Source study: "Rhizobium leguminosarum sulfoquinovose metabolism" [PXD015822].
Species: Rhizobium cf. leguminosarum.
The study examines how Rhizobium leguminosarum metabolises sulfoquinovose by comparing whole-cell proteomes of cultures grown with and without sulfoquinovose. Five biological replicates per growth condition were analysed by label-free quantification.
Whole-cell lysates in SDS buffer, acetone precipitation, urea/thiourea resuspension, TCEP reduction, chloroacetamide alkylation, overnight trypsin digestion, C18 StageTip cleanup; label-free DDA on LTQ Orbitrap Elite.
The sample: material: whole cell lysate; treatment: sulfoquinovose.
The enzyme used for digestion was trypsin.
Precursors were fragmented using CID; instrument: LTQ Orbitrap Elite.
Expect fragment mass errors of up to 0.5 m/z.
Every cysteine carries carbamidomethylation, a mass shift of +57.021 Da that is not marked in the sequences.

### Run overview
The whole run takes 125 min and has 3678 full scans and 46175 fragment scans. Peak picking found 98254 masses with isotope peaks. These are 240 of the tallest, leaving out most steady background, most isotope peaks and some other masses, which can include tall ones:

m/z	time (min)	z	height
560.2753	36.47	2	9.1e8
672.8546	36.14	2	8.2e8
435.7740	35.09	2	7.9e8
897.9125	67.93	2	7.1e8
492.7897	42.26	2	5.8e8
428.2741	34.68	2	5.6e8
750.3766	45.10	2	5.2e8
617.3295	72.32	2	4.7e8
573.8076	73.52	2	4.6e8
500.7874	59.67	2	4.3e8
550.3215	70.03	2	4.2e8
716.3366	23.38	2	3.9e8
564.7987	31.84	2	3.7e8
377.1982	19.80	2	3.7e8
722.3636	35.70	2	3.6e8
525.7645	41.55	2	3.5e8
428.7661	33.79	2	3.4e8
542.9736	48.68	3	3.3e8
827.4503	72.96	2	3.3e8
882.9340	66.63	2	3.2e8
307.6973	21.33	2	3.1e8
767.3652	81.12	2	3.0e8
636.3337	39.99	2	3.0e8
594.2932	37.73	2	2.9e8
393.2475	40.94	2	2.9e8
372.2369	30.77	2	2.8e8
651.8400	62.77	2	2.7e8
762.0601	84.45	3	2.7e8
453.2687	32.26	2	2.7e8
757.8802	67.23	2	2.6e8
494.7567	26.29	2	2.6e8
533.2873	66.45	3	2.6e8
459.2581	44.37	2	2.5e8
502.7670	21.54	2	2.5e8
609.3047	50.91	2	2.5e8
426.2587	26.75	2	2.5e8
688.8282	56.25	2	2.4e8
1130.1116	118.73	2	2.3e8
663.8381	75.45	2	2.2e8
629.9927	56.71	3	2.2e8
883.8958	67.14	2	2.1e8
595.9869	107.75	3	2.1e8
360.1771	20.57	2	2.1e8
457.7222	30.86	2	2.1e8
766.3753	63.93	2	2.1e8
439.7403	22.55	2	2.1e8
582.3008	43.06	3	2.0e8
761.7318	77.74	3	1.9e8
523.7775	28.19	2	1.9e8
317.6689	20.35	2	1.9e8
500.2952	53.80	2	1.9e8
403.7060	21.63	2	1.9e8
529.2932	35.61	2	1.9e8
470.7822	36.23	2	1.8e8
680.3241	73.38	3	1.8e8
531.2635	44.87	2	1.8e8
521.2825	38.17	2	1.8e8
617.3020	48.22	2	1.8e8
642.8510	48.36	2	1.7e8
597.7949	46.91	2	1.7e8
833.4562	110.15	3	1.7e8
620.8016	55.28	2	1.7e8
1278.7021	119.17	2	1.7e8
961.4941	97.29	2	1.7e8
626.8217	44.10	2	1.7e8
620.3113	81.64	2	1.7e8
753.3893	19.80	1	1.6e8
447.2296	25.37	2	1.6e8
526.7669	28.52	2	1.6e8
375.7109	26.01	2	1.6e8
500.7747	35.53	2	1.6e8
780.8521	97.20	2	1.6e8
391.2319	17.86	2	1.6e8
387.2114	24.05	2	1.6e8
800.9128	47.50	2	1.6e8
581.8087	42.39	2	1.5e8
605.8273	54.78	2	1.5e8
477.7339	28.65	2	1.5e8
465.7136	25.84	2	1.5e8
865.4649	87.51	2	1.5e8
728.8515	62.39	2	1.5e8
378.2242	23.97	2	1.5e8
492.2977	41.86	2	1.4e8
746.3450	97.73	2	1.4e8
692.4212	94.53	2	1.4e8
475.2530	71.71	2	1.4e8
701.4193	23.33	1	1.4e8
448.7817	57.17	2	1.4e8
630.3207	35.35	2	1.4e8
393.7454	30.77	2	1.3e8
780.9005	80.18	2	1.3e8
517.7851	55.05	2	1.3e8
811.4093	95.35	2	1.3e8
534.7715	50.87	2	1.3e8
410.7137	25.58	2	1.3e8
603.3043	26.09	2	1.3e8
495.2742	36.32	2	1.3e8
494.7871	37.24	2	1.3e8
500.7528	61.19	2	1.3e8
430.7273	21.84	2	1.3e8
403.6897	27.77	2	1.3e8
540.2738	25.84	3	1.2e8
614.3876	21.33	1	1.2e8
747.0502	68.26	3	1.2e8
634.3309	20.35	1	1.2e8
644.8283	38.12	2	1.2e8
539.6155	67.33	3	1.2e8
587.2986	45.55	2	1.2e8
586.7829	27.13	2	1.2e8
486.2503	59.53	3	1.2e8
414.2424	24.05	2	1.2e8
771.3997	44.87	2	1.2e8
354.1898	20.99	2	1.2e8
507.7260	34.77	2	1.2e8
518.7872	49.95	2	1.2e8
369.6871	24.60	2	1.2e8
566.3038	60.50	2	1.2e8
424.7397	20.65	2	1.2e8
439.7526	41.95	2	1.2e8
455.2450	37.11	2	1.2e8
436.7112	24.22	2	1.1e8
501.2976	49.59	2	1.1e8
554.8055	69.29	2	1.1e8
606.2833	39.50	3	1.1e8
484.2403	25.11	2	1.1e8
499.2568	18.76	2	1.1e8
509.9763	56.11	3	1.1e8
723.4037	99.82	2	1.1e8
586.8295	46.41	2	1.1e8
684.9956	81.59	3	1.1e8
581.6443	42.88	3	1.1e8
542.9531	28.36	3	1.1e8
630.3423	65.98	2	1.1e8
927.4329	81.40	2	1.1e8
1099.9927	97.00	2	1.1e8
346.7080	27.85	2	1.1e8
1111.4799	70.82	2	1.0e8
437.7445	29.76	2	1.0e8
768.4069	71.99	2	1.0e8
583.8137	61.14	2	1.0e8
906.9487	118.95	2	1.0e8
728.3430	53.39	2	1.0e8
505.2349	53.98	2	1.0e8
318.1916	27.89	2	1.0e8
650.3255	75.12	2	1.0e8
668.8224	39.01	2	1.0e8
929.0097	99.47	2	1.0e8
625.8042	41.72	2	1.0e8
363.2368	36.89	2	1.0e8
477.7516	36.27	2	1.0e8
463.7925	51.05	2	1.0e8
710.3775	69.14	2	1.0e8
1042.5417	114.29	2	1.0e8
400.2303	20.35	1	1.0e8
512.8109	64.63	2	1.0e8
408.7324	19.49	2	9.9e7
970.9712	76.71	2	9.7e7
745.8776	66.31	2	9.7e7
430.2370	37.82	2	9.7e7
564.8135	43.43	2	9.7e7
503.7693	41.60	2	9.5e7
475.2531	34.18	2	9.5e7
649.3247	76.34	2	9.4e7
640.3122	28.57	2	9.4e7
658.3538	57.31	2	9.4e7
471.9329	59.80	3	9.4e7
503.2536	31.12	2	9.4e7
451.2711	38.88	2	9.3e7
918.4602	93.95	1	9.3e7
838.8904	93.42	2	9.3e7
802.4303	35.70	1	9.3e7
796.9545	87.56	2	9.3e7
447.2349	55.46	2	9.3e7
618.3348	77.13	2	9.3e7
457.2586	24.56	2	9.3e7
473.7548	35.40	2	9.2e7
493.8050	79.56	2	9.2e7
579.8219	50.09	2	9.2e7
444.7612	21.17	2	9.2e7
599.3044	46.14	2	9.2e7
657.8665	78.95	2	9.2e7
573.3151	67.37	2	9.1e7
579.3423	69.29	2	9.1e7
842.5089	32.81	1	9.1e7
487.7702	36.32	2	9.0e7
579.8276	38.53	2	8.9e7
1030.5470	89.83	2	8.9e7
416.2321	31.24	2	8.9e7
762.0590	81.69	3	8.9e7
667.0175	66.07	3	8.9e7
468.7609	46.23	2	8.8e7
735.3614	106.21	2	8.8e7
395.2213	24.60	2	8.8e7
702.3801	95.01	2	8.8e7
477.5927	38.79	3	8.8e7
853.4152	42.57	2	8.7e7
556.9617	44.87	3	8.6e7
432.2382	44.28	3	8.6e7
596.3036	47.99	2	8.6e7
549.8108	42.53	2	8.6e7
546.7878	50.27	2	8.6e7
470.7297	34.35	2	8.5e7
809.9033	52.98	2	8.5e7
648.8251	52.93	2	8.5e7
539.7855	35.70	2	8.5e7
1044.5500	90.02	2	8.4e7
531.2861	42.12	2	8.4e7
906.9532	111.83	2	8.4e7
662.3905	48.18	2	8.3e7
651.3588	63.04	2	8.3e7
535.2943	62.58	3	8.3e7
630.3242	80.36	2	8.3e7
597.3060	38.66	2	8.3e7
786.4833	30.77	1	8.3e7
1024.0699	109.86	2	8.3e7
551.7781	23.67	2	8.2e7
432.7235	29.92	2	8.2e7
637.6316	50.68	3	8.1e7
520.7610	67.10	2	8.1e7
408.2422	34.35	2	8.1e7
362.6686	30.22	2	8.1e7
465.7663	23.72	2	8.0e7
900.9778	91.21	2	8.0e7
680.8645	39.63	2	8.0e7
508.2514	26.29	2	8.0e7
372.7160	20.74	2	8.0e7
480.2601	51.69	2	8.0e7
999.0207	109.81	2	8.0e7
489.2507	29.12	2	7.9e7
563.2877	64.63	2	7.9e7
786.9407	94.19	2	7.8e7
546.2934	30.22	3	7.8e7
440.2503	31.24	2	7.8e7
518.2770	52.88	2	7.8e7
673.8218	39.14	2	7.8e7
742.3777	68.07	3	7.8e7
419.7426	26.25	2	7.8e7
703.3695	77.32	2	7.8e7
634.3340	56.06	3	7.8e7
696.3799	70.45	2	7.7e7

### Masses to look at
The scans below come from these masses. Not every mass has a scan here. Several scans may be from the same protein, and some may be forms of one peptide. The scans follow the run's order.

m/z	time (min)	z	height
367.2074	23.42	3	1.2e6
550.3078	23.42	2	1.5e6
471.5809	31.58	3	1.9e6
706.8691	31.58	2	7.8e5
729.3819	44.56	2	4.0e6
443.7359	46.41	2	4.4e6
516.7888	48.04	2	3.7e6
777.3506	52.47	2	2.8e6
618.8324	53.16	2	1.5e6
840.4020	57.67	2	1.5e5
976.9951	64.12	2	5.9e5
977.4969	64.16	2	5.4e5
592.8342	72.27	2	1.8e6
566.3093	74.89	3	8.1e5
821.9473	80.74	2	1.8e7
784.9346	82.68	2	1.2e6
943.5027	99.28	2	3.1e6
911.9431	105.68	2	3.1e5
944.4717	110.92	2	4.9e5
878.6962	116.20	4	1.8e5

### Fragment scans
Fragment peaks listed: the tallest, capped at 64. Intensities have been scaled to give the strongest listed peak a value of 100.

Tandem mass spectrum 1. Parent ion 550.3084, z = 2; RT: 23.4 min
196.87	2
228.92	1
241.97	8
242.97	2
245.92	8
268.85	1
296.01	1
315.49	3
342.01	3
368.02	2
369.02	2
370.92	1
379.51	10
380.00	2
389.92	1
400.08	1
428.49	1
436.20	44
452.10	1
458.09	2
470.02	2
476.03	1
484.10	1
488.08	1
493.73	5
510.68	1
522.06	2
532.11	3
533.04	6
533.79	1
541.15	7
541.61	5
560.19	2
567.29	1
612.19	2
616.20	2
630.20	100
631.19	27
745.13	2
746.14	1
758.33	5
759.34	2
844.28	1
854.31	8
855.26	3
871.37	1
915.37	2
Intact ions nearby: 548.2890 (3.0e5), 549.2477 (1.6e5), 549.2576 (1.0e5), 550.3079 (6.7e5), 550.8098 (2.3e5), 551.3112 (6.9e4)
Ions assigned:
245.92,y2 +AR
533.04,y5 +GTE
630.20,y6 +P
315.49,y6++
758.33,y7 +K
379.51,y7++
436.20,y8++ +I
493.73,y9++ +D
342.01,b3 +LDI
854.31,b8
541.15,p-H2O++
631.19,y6 isotope
759.34,y7 isotope
855.26,b8 isotope
Call: LDIKPGTEAR, almost certain
Source protein: Anaphase-promoting complex subunit 4-like WD40 domain-containing protein (A4A59_06540, A0A154IS15, Rhizobium leguminosarum)

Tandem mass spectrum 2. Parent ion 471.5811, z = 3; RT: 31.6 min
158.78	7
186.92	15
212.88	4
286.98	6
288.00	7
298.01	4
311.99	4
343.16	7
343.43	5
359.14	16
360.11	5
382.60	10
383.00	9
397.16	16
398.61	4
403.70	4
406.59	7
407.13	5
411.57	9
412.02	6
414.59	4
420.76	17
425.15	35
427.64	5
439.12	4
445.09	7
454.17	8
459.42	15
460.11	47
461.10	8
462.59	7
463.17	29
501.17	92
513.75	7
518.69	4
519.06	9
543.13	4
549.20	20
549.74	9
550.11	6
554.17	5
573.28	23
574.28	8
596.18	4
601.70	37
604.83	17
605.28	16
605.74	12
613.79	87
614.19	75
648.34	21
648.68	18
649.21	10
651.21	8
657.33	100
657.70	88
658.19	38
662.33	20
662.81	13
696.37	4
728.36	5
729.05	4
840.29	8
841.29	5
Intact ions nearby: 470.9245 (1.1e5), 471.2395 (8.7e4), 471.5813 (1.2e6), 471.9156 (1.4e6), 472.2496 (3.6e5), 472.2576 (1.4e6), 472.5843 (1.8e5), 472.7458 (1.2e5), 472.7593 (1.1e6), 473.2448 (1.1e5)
Ions assigned:
359.14,y3 +AIR
460.11,y4 +T
573.28,y5 +L
445.09,y8++ +QGM
513.75,y9++ +H
549.20,y10++ +A
613.79,y11++ +E
657.33,y12++ +S
186.92,b2 +VS
840.29,b8
420.76,b8++
604.83,y11-H2O++
648.34,y12-H2O++
298.01,b3-H2O
411.57,b8-H2O++
360.11,y3 isotope
461.10,y4 isotope
574.28,y5 isotope
841.29,b8 isotope
Call: VSEAHQGMLTAIR, almost certain
Source protein: Anaphase-promoting complex subunit 4-like WD40 domain-containing protein (A4A59_06540, A0A154IS15, Rhizobium leguminosarum)

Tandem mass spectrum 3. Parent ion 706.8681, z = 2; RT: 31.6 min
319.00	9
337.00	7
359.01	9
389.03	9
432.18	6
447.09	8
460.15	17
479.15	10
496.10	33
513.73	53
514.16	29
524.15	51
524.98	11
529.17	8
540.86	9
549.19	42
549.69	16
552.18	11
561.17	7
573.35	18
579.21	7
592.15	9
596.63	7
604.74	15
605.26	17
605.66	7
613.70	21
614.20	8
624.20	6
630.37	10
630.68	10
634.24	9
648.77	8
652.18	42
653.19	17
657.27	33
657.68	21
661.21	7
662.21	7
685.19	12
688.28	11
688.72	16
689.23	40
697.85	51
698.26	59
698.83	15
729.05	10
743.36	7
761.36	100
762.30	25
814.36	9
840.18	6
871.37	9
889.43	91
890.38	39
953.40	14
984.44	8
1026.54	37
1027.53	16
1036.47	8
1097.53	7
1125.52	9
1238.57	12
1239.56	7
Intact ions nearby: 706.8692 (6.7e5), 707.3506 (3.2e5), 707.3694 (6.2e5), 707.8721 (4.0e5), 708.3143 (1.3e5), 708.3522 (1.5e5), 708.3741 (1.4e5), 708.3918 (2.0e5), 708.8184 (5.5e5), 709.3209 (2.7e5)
Same neutral mass as scan 2, in a different charge state and at about the same time. Recurring here: scan 2's b8, y4, y5, y9++, y10++, y11++ and y12++.
Ions assigned:
460.15,y4
573.35,y5 +L
761.36,y7 +GM
889.43,y8 +Q
1026.54,y9 +H
513.73,y9++
1097.53,y10 +A
549.19,y10++
613.70,y11++ +E
657.27,y12++ +S
524.15,b5
652.18,b6 +Q
840.18,b8 +GM
953.40,b9 +L
1125.52,b11 +TA
1238.57,b12 +I
743.36,y7-H2O
871.37,y8-H2O
634.24,b6-H2O
1036.47,b10-H2O
624.20,a6
698.26,p-H2O++
524.98,b5 isotope
653.19,b6 isotope
762.30,y7 isotope
890.38,y8 isotope
1027.53,y9 isotope
1239.56,b12 isotope
Call: VSEAHQGMLTAIR, almost certain
Source protein: Anaphase-promoting complex subunit 4-like WD40 domain-containing protein (A4A59_06540, A0A154IS15, Rhizobium leguminosarum)

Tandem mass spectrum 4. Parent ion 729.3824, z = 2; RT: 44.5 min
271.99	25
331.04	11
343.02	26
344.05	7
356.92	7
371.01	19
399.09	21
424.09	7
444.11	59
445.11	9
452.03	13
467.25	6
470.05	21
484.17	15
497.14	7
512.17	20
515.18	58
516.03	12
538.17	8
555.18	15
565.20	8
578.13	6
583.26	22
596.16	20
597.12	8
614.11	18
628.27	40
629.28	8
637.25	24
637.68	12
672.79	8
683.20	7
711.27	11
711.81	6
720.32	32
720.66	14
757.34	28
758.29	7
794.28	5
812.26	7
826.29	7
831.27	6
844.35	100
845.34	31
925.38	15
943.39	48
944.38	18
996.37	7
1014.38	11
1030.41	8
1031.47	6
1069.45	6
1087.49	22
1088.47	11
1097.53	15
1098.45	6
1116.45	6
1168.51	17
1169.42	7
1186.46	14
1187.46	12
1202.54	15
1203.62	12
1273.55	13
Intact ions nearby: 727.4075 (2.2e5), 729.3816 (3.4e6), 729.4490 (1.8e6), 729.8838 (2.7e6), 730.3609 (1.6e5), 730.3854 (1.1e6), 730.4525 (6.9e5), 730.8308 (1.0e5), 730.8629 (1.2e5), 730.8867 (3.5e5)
Ions assigned:
271.99,y2 +PR
343.02,y3 +A
444.11,y4 +T
628.27,y6 +IA
757.34,y7 +E
844.35,y8 +S
943.39,y9 +V
1030.41,y10 +S
1087.49,y11 +G
1202.54,y12 +D
1273.55,y13 +A
637.25,y13++
672.79,y14++ +A
371.01,b4
614.11,b7 +GSV
1014.38,b11
1186.46,b13 +TA
826.29,y8-H2O
1069.45,y11-H2O
596.16,b7-H2O
683.20,b8-H2O
812.26,b9-H2O
996.37,b11-H2O
1097.53,b12-H2O
1168.51,b13-H2O
515.18,y5 or b6
925.38,b10-H2O or y9-H2O
720.32,p-H2O++
445.11,y4 isotope
597.12,b7-H2O isotope
629.28,y6 isotope
758.29,y7 isotope
845.34,y8 isotope
944.38,y9 isotope
1031.47,y10 isotope
1088.47,y11 isotope
1169.42,b13-H2O isotope
1187.46,b13 isotope
1203.62,y12 isotope
Call: IAADGSVSEIATAPR, more likely than not / IAADGSVSELATAPR, less likely
The I/L forms fit the peaks equally well.
Source protein: Anaphase-promoting complex subunit 4-like WD40 domain-containing protein (A4A59_06540, A0A154IS15, Rhizobium leguminosarum)

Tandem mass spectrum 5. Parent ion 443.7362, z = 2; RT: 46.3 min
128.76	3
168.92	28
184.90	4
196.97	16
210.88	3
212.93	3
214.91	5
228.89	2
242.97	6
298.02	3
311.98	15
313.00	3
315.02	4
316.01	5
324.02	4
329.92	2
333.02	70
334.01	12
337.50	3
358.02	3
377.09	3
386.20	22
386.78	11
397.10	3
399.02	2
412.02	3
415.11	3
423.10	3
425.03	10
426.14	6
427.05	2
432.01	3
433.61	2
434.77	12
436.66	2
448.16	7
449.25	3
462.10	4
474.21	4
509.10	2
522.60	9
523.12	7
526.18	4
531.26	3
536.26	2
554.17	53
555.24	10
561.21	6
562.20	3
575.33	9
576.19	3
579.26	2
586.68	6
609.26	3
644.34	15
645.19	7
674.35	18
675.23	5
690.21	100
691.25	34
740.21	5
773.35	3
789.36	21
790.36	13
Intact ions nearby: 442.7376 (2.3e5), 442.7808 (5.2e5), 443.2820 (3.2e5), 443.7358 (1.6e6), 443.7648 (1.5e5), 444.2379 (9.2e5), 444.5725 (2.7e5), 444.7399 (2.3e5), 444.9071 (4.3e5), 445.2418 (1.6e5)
Ions assigned:
333.02,y2 +WK
462.10,y3 +E
575.33,y4 +L
690.21,y5 +D
789.36,y6 +V
196.97,b2 +PV
311.98,b3 +D
425.03,b4 +L
554.17,b5 +E
740.21,b6 +W
315.02,y2-H2O
316.01,y2-NH3
386.20,y6-H2O++
168.92,a2
397.10,a4
526.18,a5
434.77,p-H2O++
555.24,b5 isotope
576.19,y4 isotope
691.25,y5 isotope
790.36,y6 isotope
Call: PVDLEWK, almost certain
Source protein: Anaphase-promoting complex subunit 4-like WD40 domain-containing protein (A4A59_06540, A0A154IS15, Rhizobium leguminosarum)

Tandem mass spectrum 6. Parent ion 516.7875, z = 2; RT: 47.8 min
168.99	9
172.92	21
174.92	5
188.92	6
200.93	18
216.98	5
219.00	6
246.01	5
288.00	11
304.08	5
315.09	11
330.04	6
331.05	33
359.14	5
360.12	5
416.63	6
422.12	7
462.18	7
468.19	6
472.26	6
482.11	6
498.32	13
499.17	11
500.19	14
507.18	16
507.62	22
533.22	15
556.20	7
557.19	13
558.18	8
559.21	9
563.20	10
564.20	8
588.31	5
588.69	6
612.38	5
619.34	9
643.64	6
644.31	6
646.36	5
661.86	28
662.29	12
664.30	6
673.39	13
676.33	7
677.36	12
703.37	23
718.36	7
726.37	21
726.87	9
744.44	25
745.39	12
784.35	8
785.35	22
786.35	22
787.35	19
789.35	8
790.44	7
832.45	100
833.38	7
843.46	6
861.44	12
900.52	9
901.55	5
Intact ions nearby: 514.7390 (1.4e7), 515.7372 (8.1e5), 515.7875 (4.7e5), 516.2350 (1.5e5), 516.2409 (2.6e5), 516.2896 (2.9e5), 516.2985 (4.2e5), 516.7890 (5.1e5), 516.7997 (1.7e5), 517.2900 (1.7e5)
Ions assigned:
315.09,y3 +APK
462.18,y4 +F
533.22,y5 +A
646.36,y6 +L
703.37,y7 +G
832.45,y8 +E
416.63,y8++
200.93,b2 +TV
330.04,b3 +E
500.19,b5 +GL
718.36,b7 +AF
789.35,b8 +A
482.11,b5-H2O
359.14,a4
507.62,p-H2O++
833.38,y8 isotope
Call: TVEGLAFAPK, highly likely
Source protein: Anaphase-promoting complex subunit 4-like WD40 domain-containing protein (A4A59_06540, A0A154IS15, Rhizobium leguminosarum)

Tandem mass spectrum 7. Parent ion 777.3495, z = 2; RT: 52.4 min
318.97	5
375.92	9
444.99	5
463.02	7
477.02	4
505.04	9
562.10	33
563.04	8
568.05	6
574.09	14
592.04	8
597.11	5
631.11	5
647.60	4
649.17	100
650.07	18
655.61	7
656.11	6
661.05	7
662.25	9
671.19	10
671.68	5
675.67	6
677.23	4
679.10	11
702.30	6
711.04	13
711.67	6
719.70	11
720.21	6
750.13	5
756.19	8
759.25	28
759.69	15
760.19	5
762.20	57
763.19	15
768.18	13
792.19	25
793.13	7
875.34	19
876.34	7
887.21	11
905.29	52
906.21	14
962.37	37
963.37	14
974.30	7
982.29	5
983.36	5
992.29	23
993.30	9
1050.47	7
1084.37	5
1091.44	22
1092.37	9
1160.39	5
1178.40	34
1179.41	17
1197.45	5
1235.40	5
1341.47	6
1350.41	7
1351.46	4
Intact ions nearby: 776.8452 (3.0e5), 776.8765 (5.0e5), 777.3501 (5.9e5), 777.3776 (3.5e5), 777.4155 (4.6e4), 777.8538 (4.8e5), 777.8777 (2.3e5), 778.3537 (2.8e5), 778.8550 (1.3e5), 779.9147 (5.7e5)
Ions assigned:
318.97,y3 +DGK
505.04,y5 +GE
562.10,y6 +G
649.17,y7 +S
762.20,y8 +I
875.34,y9 +L
962.37,y10 +S
1091.44,y11 +E
1178.40,y12 +S
1341.47,y13 +Y
671.19,y13++
719.70,y14++ +P
375.92,b3 +DPY
463.02,b4 +S
592.04,b5 +E
679.10,b6 +S
792.19,b7 +L
905.29,b8 +I
992.29,b9 +S
1235.40,b12 +GGE
1350.41,b13 +D
631.11,y7-H2O
1160.39,y12-H2O
662.25,y13-H2O++
444.99,b4-H2O
574.09,b5-H2O
661.05,b6-H2O
887.21,b8-H2O
974.30,b9-H2O
768.18,p-H2O++
563.04,y6 isotope
650.07,y7 isotope
763.19,y8 isotope
793.13,b7 isotope
876.34,y9 isotope
906.21,b8 isotope
963.37,y10 isotope
993.30,b9 isotope
1092.37,y11 isotope
1179.41,y12 isotope
1351.46,b13 isotope
Call: DPYSESLISGGEDGK, almost certain
Source protein: Anaphase-promoting complex subunit 4-like WD40 domain-containing protein (A4A59_06540, A0A154IS15, Rhizobium leguminosarum)

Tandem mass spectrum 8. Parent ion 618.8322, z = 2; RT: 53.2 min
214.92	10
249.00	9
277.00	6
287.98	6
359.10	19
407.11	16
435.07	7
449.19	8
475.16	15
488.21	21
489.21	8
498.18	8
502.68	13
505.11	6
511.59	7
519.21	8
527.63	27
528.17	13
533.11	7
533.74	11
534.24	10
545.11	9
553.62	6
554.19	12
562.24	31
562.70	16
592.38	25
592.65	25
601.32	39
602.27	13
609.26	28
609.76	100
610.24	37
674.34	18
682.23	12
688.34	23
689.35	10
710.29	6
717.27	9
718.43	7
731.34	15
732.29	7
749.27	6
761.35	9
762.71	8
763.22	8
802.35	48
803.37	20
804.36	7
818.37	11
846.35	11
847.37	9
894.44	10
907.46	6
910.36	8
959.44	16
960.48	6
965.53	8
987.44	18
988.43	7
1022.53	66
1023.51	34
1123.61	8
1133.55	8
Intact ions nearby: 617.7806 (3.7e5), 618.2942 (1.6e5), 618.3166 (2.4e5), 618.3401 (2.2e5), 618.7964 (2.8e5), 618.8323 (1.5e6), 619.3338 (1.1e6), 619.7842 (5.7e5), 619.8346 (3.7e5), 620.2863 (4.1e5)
Ions assigned:
359.10,y3 +ALR
488.21,y4 +E
601.32,y5 +L
688.34,y6 +S
802.35,y7 +N
965.53,y8 +Y
1022.53,y9 +G
1123.61,y10 +T
562.24,y10++
435.07,b4
749.27,b7 +NSL
731.34,b7-H2O
407.11,a4
609.76,p-H2O++
489.21,y4 isotope
602.27,y5 isotope
689.35,y6 isotope
803.37,y7 isotope
1023.51,y9 isotope
Call: LTGYNSLEALR, almost certain
Source protein: histidine kinase (HLI17_16060, A0A7Y2R5L8, Rhizobium laguerreae)

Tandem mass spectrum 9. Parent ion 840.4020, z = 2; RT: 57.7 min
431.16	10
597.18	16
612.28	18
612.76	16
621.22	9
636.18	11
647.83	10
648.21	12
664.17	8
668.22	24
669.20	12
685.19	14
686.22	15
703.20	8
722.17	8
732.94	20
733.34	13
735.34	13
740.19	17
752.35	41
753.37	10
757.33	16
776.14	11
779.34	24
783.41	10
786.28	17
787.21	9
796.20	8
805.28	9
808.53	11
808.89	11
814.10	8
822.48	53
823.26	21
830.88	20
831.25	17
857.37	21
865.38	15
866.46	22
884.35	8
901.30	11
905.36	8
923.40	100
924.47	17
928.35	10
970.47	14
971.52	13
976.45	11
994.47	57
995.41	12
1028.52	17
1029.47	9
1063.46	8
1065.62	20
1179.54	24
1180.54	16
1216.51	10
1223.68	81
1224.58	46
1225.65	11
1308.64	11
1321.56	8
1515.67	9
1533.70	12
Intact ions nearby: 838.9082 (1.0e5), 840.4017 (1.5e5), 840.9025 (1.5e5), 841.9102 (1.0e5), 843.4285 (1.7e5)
Ions assigned:
621.22,y5
779.34,y7 +GT
866.46,y8 +S
923.40,y9 +G
994.47,y10 +A
1065.62,y11 +A
1179.54,y12 +N
1308.64,y13 +E
776.14,y15++ +LE
686.22,b6
757.33,b7 +A
901.30,b9 +GS
1321.56,b13
1533.70,b15 +LV
976.45,y10-H2O
597.18,b5-H2O
668.22,b6-H2O
740.19,b7-NH3
884.35,b9-NH3
1515.67,b15-H2O
831.25,p-H2O++
924.47,y9 isotope
995.41,y10 isotope
1180.54,y12 isotope
Call: ELEENAAGSGTMMLVK, almost certain
Source protein: histidine kinase (HLI17_16060, A0A7Y2R5L8, Rhizobium laguerreae)

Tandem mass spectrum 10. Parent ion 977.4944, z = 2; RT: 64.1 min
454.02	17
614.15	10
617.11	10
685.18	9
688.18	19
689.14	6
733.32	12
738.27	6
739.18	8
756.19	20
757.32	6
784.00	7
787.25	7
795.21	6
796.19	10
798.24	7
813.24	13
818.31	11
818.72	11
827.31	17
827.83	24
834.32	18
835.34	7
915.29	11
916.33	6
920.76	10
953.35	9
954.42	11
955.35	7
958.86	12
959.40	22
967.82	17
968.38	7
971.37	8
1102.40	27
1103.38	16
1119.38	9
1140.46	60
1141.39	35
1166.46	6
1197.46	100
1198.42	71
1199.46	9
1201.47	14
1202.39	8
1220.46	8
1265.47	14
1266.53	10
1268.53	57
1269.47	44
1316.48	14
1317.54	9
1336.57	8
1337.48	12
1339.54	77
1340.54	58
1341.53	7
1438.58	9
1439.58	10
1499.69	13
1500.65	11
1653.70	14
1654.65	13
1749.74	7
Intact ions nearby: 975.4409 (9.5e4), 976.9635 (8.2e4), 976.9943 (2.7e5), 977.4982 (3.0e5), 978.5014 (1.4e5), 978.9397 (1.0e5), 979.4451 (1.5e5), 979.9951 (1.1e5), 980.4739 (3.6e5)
Ions assigned:
454.02,y4
617.11,y5 +Y
688.18,y6 +A
787.25,y7 +V
915.29,y9 +GA
1140.46,y11 +PQ
1197.46,y12 +G
1268.53,y13 +A
1339.54,y14 +A
1438.58,y15 +V
784.00,y16++ +Q
1653.70,y17 +S
827.83,y17++
614.15,b5
685.18,b6 +A
756.19,b7 +A
813.24,b8 +G
1166.46,b12
1265.47,b13 +V
1336.57,b14 +A
1499.69,b15 +Y
818.31,y17-H2O++
738.27,b7-H2O
739.18,b7-NH3
795.21,b8-H2O
796.19,b8-NH3
967.82,p-H2O++
689.14,y6 isotope
757.32,b7 isotope
916.33,y9 isotope
1141.39,y11 isotope
1198.42,y12 isotope
1266.53,b13 isotope
1269.47,y13 isotope
1340.54,y14 isotope
1500.65,b15 isotope
1654.65,y17 isotope
Call: WISQVAAGPQGAVAYSYGK via the M+1 peak, almost certain
Source protein: Anaphase-promoting complex subunit 4-like WD40 domain-containing protein (A4A59_06540, A0A154IS15, Rhizobium leguminosarum)

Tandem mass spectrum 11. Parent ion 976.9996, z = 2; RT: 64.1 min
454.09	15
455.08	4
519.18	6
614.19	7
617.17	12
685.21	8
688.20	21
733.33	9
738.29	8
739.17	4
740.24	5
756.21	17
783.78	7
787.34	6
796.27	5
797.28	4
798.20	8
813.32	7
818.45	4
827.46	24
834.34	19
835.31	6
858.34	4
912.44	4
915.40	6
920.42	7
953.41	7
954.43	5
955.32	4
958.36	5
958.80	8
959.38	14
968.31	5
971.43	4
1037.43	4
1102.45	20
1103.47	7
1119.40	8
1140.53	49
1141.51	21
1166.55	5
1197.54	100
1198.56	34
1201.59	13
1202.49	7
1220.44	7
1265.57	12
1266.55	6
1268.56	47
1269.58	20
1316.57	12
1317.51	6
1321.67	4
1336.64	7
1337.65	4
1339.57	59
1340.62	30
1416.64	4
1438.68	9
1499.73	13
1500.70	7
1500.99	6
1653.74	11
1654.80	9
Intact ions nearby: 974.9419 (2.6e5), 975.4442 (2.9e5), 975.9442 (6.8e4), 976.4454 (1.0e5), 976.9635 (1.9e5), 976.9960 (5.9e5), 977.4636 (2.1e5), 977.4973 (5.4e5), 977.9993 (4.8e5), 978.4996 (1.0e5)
Ions assigned:
454.09,y4
617.17,y5 +Y
688.20,y6 +A
787.34,y7 +V
858.34,y8 +A
915.40,y9 +G
1140.53,y11 +PQ
1197.54,y12 +G
1268.56,y13 +A
1339.57,y14 +A
1438.68,y15 +V
783.78,y16++ +Q
1653.74,y17 +S
827.46,y17++
614.19,b5
685.21,b6 +A
756.21,b7 +A
813.32,b8 +G
1166.55,b12
1265.57,b13 +V
1336.64,b14 +A
1499.73,b15 +Y
1321.67,y14-H2O
738.29,b7-H2O
796.27,b8-NH3
455.08,y4 isotope
739.17,b7-H2O isotope
1141.51,y11 isotope
1198.56,y12 isotope
1266.55,b13 isotope
1269.58,y13 isotope
1337.65,b14 isotope
1340.62,y14 isotope
1500.70,b15 isotope
1654.80,y17 isotope
Call: WISQVAAGPQGAVAYSYGK, almost certain
Source protein: Anaphase-promoting complex subunit 4-like WD40 domain-containing protein (A4A59_06540, A0A154IS15, Rhizobium leguminosarum)

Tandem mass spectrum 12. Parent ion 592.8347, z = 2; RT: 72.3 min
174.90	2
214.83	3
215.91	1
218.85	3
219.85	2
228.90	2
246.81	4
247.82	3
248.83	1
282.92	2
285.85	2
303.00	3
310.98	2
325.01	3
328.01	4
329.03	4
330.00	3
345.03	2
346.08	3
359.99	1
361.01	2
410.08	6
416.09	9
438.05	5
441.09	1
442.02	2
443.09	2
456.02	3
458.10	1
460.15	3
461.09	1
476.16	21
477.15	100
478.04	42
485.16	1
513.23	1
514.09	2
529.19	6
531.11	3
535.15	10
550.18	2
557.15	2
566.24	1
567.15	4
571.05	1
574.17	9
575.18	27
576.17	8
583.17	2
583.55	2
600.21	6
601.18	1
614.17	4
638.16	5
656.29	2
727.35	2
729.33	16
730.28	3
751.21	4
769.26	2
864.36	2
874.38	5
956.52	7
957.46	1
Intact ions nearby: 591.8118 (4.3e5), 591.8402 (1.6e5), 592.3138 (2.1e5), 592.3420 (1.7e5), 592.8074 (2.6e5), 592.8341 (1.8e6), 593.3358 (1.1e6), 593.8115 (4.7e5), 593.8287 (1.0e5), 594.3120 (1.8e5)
Ions assigned:
303.00,y2 +QR
416.09,y3 +L
529.19,y4 +L
600.21,y5 +A
729.33,y6 +E
956.52,y9 +GGI
456.02,b5
769.26,b8 +EAL
325.01,b4-H2O
438.05,b5-H2O
567.15,b6-H2O
638.16,b7-H2O
751.21,b8-H2O
864.36,b9-H2O
557.15,a6
601.18,y5 isotope
730.28,y6 isotope
957.46,y9 isotope
Call: EVGGIEALLQR, almost certain
Source protein: histidine kinase (HLI17_16060, A0A7Y2R5L8, Rhizobium laguerreae)

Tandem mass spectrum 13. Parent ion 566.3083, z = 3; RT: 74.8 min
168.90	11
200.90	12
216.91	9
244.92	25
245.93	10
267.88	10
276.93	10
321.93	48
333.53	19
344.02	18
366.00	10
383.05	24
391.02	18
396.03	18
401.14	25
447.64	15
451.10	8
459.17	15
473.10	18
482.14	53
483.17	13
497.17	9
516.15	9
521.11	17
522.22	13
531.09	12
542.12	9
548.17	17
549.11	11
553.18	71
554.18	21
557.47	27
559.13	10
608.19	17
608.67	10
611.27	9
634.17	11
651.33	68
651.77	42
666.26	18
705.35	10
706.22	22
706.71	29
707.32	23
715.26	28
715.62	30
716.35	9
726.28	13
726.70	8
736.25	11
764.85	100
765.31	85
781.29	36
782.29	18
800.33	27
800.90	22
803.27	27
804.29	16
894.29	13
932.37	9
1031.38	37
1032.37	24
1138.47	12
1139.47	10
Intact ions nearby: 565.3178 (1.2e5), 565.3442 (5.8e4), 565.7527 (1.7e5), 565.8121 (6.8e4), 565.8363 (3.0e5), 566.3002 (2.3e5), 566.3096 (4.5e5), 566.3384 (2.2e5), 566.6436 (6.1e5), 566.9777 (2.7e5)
Ions assigned:
383.05,y3 +HAR
482.14,y4 +V
553.18,y5 +A
666.26,y6 +I
781.29,y7 +D
391.02,y7++
894.29,y8 +I
447.64,y8++
521.11,y9++ +F
1138.47,y10 +P
651.33,y11++ +Y
715.26,y12++ +Q
764.85,y13++ +V
800.33,y14++ +A
168.90,b2 +PA
396.03,b4 +VQ
559.13,b5 +Y
803.27,b7 +PF
459.17,b8++ +I
1031.38,b9 +D
516.15,b9++
608.19,b11++ +IA
726.28,b13++ +VH
542.12,b5-NH3
483.17,y4 isotope
554.18,y5 isotope
782.29,y7 isotope
804.29,b7 isotope
1032.37,b9 isotope
1139.47,y10 isotope
Call: PAVQYPFIDIAVHAR, almost certain
Source protein: histidine kinase (HLI17_16060, A0A7Y2R5L8, Rhizobium laguerreae)

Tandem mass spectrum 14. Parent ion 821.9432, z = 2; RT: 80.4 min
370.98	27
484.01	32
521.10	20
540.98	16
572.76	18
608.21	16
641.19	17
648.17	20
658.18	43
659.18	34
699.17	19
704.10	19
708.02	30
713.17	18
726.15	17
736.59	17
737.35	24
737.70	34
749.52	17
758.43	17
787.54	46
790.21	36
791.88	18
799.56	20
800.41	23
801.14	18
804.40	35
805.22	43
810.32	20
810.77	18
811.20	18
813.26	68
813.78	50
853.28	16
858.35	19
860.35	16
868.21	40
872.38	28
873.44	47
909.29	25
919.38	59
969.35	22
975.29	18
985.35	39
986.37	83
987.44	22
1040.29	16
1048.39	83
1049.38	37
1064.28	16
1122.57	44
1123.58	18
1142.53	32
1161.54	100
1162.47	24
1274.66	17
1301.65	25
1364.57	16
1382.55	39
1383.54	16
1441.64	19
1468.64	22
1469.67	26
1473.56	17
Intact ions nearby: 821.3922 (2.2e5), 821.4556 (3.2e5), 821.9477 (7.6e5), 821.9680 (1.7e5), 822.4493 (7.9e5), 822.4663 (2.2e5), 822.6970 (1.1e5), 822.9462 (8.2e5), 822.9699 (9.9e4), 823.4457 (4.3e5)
Ions assigned: none made
Call: unidentified

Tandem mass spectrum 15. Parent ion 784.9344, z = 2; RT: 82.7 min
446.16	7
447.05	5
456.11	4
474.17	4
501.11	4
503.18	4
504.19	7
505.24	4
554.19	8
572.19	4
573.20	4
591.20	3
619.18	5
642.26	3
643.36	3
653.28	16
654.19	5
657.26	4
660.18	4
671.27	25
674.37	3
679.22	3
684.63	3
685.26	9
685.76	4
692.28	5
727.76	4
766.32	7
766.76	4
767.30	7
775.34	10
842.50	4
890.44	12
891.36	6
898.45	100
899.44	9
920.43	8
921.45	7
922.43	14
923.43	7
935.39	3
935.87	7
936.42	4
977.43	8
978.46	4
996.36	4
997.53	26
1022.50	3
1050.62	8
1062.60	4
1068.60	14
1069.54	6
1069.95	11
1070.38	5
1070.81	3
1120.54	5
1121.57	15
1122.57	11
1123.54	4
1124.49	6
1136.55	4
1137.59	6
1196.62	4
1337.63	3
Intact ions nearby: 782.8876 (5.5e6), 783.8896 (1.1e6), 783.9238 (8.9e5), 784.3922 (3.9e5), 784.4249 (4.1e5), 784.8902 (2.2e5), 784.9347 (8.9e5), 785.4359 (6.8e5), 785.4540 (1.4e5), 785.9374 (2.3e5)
Ions assigned:
474.17,y4
573.20,y5 +V
898.45,y8 +PEV
997.53,y9 +V
1068.60,y10 +A
1196.62,y11 +Q
501.11,b5
572.19,b6 +A
671.27,b7 +V
996.36,b10 +PEV
1050.62,y10-H2O
554.19,b6-H2O
653.28,b7-H2O
654.19,b7-H2O isotope
899.44,y8 isotope
1069.54,y10 isotope
Call: TALSQAVPEVVADLR, almost certain
Source protein: histidine kinase (HLI17_16060, A0A7Y2R5L8, Rhizobium laguerreae)

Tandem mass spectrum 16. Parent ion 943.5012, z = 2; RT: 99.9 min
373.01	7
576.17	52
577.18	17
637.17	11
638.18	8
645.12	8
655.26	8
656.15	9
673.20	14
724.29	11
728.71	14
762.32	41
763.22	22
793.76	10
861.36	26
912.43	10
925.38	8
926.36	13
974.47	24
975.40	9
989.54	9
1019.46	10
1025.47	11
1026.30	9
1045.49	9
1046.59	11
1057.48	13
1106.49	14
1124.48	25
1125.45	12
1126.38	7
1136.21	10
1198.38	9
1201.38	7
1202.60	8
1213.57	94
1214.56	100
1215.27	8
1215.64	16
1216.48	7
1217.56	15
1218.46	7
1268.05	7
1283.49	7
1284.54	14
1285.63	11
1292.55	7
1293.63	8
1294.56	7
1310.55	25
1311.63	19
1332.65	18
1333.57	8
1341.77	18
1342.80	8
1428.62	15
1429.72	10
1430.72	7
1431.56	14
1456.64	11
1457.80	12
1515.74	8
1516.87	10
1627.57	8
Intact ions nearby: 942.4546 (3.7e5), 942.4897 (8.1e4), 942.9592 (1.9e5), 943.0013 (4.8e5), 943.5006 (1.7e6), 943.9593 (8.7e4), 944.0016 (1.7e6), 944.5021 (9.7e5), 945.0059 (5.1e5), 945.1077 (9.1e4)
Ions assigned:
576.17,y5
762.32,y6 +W
861.36,y7 +V
974.47,y8 +I
1045.49,y9 +A
1213.57,y11 +PA
1284.54,y12 +A
1428.62,y14 +SG
1515.74,y15 +S
793.76,y16++ +A
673.20,b7
912.43,b10 +PAA
1025.47,b11 +I
1124.48,b12 +V
1310.55,b13 +W
655.26,b7-H2O
1106.49,b12-H2O
1292.55,b13-H2O
1293.63,b13-NH3
645.12,a7
577.18,y5 isotope
763.22,y6 isotope
975.40,y8 isotope
1125.45,b12 isotope
1285.63,y12 isotope
1294.56,b13-NH3 isotope
1311.63,b13 isotope
1429.72,y14 isotope
Call: WLASSGAPAAIVWPFQGK, almost certain
Source protein: Anaphase-promoting complex subunit 4-like WD40 domain-containing protein (A4A59_06540, A0A154IS15, Rhizobium leguminosarum)

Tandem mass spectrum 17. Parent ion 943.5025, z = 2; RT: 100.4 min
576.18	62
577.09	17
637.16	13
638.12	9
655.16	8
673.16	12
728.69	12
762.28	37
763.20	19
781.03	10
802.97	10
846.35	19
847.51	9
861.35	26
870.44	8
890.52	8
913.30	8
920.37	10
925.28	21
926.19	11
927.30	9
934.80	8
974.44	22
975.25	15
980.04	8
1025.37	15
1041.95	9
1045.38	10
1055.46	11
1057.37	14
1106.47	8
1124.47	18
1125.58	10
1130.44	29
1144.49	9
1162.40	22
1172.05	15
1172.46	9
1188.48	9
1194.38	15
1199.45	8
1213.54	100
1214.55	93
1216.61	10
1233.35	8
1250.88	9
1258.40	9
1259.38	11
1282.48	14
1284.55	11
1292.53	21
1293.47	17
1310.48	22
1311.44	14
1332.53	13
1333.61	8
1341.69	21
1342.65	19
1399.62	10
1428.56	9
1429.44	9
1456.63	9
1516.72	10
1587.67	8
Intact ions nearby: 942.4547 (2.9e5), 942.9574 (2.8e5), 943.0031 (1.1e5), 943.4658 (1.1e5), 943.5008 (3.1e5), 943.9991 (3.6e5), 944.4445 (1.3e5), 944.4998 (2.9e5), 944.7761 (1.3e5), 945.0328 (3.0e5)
The same precursor as scan 16. The peaks in common include that scan's y5, y6, y7, y8, y9, y11, y12 and y14.
Ions assigned:
576.18,y5
762.28,y6 +W
861.35,y7 +V
974.44,y8 +I
1045.38,y9 +A
1213.54,y11 +PA
1284.55,y12 +A
1341.69,y13 +G
1428.56,y14 +S
673.16,b7
1025.37,b11
1124.47,b12 +V
1310.48,b13 +W
655.16,b7-H2O
1106.47,b12-H2O
1292.53,b13-H2O
577.09,y5 isotope
763.20,y6 isotope
975.25,y8 isotope
1125.58,b12 isotope
1214.55,y11 isotope
1293.47,b13-H2O isotope
1311.44,b13 isotope
1342.65,y13 isotope
1429.44,y14 isotope
Call: WLASSGAPAAIVWPFQGK, almost certain
Source protein: Anaphase-promoting complex subunit 4-like WD40 domain-containing protein (A4A59_06540, A0A154IS15, Rhizobium leguminosarum)

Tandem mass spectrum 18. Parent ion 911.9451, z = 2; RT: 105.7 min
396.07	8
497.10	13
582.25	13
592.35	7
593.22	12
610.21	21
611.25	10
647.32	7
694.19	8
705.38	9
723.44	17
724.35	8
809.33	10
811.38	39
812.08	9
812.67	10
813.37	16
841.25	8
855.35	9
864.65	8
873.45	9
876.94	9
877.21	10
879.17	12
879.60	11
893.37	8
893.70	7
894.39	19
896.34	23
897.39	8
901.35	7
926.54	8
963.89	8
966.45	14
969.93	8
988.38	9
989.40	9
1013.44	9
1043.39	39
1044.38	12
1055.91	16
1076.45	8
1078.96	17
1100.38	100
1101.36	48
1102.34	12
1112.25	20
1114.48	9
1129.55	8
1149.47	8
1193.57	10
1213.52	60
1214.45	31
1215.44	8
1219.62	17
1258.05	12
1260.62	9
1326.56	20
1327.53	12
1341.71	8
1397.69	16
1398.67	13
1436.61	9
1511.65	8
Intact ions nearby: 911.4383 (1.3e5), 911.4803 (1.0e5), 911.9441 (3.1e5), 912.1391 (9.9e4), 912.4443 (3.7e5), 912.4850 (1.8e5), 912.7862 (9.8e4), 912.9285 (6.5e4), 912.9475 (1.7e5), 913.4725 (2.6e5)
Ions assigned:
694.19,y6
809.33,y7 +D
896.34,y8 +S
1043.39,y9 +F
1100.38,y10 +G
1213.52,y11 +I
1326.56,y12 +I
1397.69,y13 +A
1511.65,y14 +N
497.10,b5
610.21,b6 +I
723.44,b7 +I
1129.55,b11
1260.62,b12 +M
592.35,b6-H2O
593.22,b6-NH3
705.38,b7-H2O
582.25,a6
611.25,b6 isotope
724.35,b7 isotope
897.39,y8 isotope
1044.38,y9 isotope
1101.36,y10 isotope
1214.45,y11 isotope
1327.53,y12 isotope
1398.67,y13 isotope
Call: TPLNAIIGFSDMMAGER, almost certain
Source protein: histidine kinase (HLI17_16060, A0A7Y2R5L8, Rhizobium laguerreae)

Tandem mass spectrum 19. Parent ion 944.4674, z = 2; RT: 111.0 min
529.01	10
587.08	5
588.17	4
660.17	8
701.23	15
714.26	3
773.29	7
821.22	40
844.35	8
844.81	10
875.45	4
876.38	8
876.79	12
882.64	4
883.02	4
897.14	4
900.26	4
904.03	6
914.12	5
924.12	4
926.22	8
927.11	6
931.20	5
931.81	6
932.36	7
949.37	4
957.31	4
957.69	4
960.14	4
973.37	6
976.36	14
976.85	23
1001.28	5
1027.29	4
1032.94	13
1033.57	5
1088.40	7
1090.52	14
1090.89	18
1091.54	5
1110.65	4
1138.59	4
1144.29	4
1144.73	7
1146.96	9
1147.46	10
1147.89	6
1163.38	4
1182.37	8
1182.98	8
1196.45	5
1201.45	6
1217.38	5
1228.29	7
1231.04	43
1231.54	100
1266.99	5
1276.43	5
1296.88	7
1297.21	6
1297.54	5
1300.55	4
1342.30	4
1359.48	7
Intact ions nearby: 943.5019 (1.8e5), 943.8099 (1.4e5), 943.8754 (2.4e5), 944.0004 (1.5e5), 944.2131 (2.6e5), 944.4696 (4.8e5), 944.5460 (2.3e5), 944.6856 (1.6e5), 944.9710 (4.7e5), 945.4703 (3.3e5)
Ions assigned:
529.01,y5
660.17,y6 +M
773.29,y7 +L
844.35,y8 +A
957.31,y9 +L
1088.40,y10 +M
1201.45,y11 +L
931.20,b8
1359.48,b12
914.12,b8-NH3
1027.29,b9-NH3
Call: WEDANALMLALMPVEGK, highly likely
Source protein: histidine kinase (HLI17_16060, A0A7Y2R5L8, Rhizobium laguerreae)

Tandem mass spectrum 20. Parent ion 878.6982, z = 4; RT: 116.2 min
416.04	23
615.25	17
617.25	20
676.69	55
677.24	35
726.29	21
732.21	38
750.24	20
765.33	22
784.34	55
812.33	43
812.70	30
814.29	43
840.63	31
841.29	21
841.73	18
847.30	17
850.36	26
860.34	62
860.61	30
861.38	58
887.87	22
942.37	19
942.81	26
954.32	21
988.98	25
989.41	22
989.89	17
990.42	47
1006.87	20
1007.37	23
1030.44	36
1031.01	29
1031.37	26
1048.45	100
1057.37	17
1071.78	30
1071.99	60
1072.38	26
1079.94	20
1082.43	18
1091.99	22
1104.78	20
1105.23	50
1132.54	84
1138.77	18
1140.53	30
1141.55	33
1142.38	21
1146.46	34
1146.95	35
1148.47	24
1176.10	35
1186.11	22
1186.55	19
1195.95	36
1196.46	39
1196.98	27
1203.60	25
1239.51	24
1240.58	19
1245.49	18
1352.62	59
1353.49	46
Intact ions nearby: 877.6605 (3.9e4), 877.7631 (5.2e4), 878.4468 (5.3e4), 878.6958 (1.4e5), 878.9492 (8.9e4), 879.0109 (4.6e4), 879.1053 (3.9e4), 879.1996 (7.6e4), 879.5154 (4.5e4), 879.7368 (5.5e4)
Ions assigned:
617.25,y5
732.21,y6 +N(deam)
1352.62,y12
812.33,y15++ +GDV
942.81,y17++ +FL
1007.37,y18++ +E
1091.99,y20++ +AV
1148.47,y21++ +L
1048.45,y29+++
1071.99,y30+++ +A
1105.23,y31+++ +V
1138.77,y32+++ +T
750.24,b15++
814.29,b16++ +E
887.87,b17++ +F
1030.44,b20++ +LGD
1079.94,b21++ +V
1353.49,y12 isotope
Call: PTVAPLDLDGHVLAVEFLGDVPFFASAN(deam)GTFHR via the M+1 peak, more likely than not
Source protein: Anaphase-promoting complex subunit 4-like WD40 domain-containing protein (A4A59_06540, A0A154IS15, Rhizobium leguminosarum), if the peptide is right

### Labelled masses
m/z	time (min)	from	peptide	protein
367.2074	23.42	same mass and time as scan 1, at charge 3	LDIKPGTEAR	Anaphase-promoting complex subunit 4-like WD40 domain-containing protein (A0A154IS15)
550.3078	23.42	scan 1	LDIKPGTEAR	Anaphase-promoting complex subunit 4-like WD40 domain-containing protein (A0A154IS15)
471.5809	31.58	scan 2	VSEAHQGMLTAIR	Anaphase-promoting complex subunit 4-like WD40 domain-containing protein (A0A154IS15)
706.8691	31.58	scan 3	VSEAHQGMLTAIR	Anaphase-promoting complex subunit 4-like WD40 domain-containing protein (A0A154IS15)
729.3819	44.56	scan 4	IAADGSVSEIATAPR (I or L uncertain)	Anaphase-promoting complex subunit 4-like WD40 domain-containing protein (A0A154IS15)
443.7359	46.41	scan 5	PVDLEWK	Anaphase-promoting complex subunit 4-like WD40 domain-containing protein (A0A154IS15)
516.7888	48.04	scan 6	TVEGLAFAPK	Anaphase-promoting complex subunit 4-like WD40 domain-containing protein (A0A154IS15)
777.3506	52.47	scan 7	DPYSESLISGGEDGK	Anaphase-promoting complex subunit 4-like WD40 domain-containing protein (A0A154IS15)
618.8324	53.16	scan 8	LTGYNSLEALR	histidine kinase (A0A7Y2R5L8)
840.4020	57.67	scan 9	ELEENAAGSGTMMLVK	histidine kinase (A0A7Y2R5L8)
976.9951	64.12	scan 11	WISQVAAGPQGAVAYSYGK	Anaphase-promoting complex subunit 4-like WD40 domain-containing protein (A0A154IS15)
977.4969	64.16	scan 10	WISQVAAGPQGAVAYSYGK via the M+1 peak	Anaphase-promoting complex subunit 4-like WD40 domain-containing protein (A0A154IS15)
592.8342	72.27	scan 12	EVGGIEALLQR	histidine kinase (A0A7Y2R5L8)
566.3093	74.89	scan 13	PAVQYPFIDIAVHAR	histidine kinase (A0A7Y2R5L8)
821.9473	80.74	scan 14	no label	-
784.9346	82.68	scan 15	TALSQAVPEVVADLR	histidine kinase (A0A7Y2R5L8)
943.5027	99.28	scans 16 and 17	WLASSGAPAAIVWPFQGK	Anaphase-promoting complex subunit 4-like WD40 domain-containing protein (A0A154IS15)
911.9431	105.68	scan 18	TPLNAIIGFSDMMAGER	histidine kinase (A0A7Y2R5L8)
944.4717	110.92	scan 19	WEDANALMLALMPVEGK	histidine kinase (A0A7Y2R5L8)
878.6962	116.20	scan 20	PTVAPLDLDGHVLAVEFLGDVPFFASAN(deam)GTFHR via the M+1 peak (uncertain)	Anaphase-promoting complex subunit 4-like WD40 domain-containing protein (A0A154IS15), if the peptide is right

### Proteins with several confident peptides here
- Scans 1, 2, 3, 4, 5, 6, 7, 10, 11, 16 and 17: 8 peptides of Anaphase-promoting complex subunit 4-like WD40 domain-containing protein (A4A59_06540, A0A154IS15, Rhizobium leguminosarum). These scans cover residues 41-68, 72-86, 88-106, 125-134, 157-163, 192-201 and 223-240 of its 329 residues. Scan 20 may belong here too.
- Scans 8, 9, 12, 13, 15, 18 and 19: 7 peptides of histidine kinase (HLI17_16060, A0A7Y2R5L8, Rhizobium laguerreae). These scans cover residues 2-16, 807-828, 830-845, 862-878, 1055-1071 and 1145-1159 of its 1274 residues.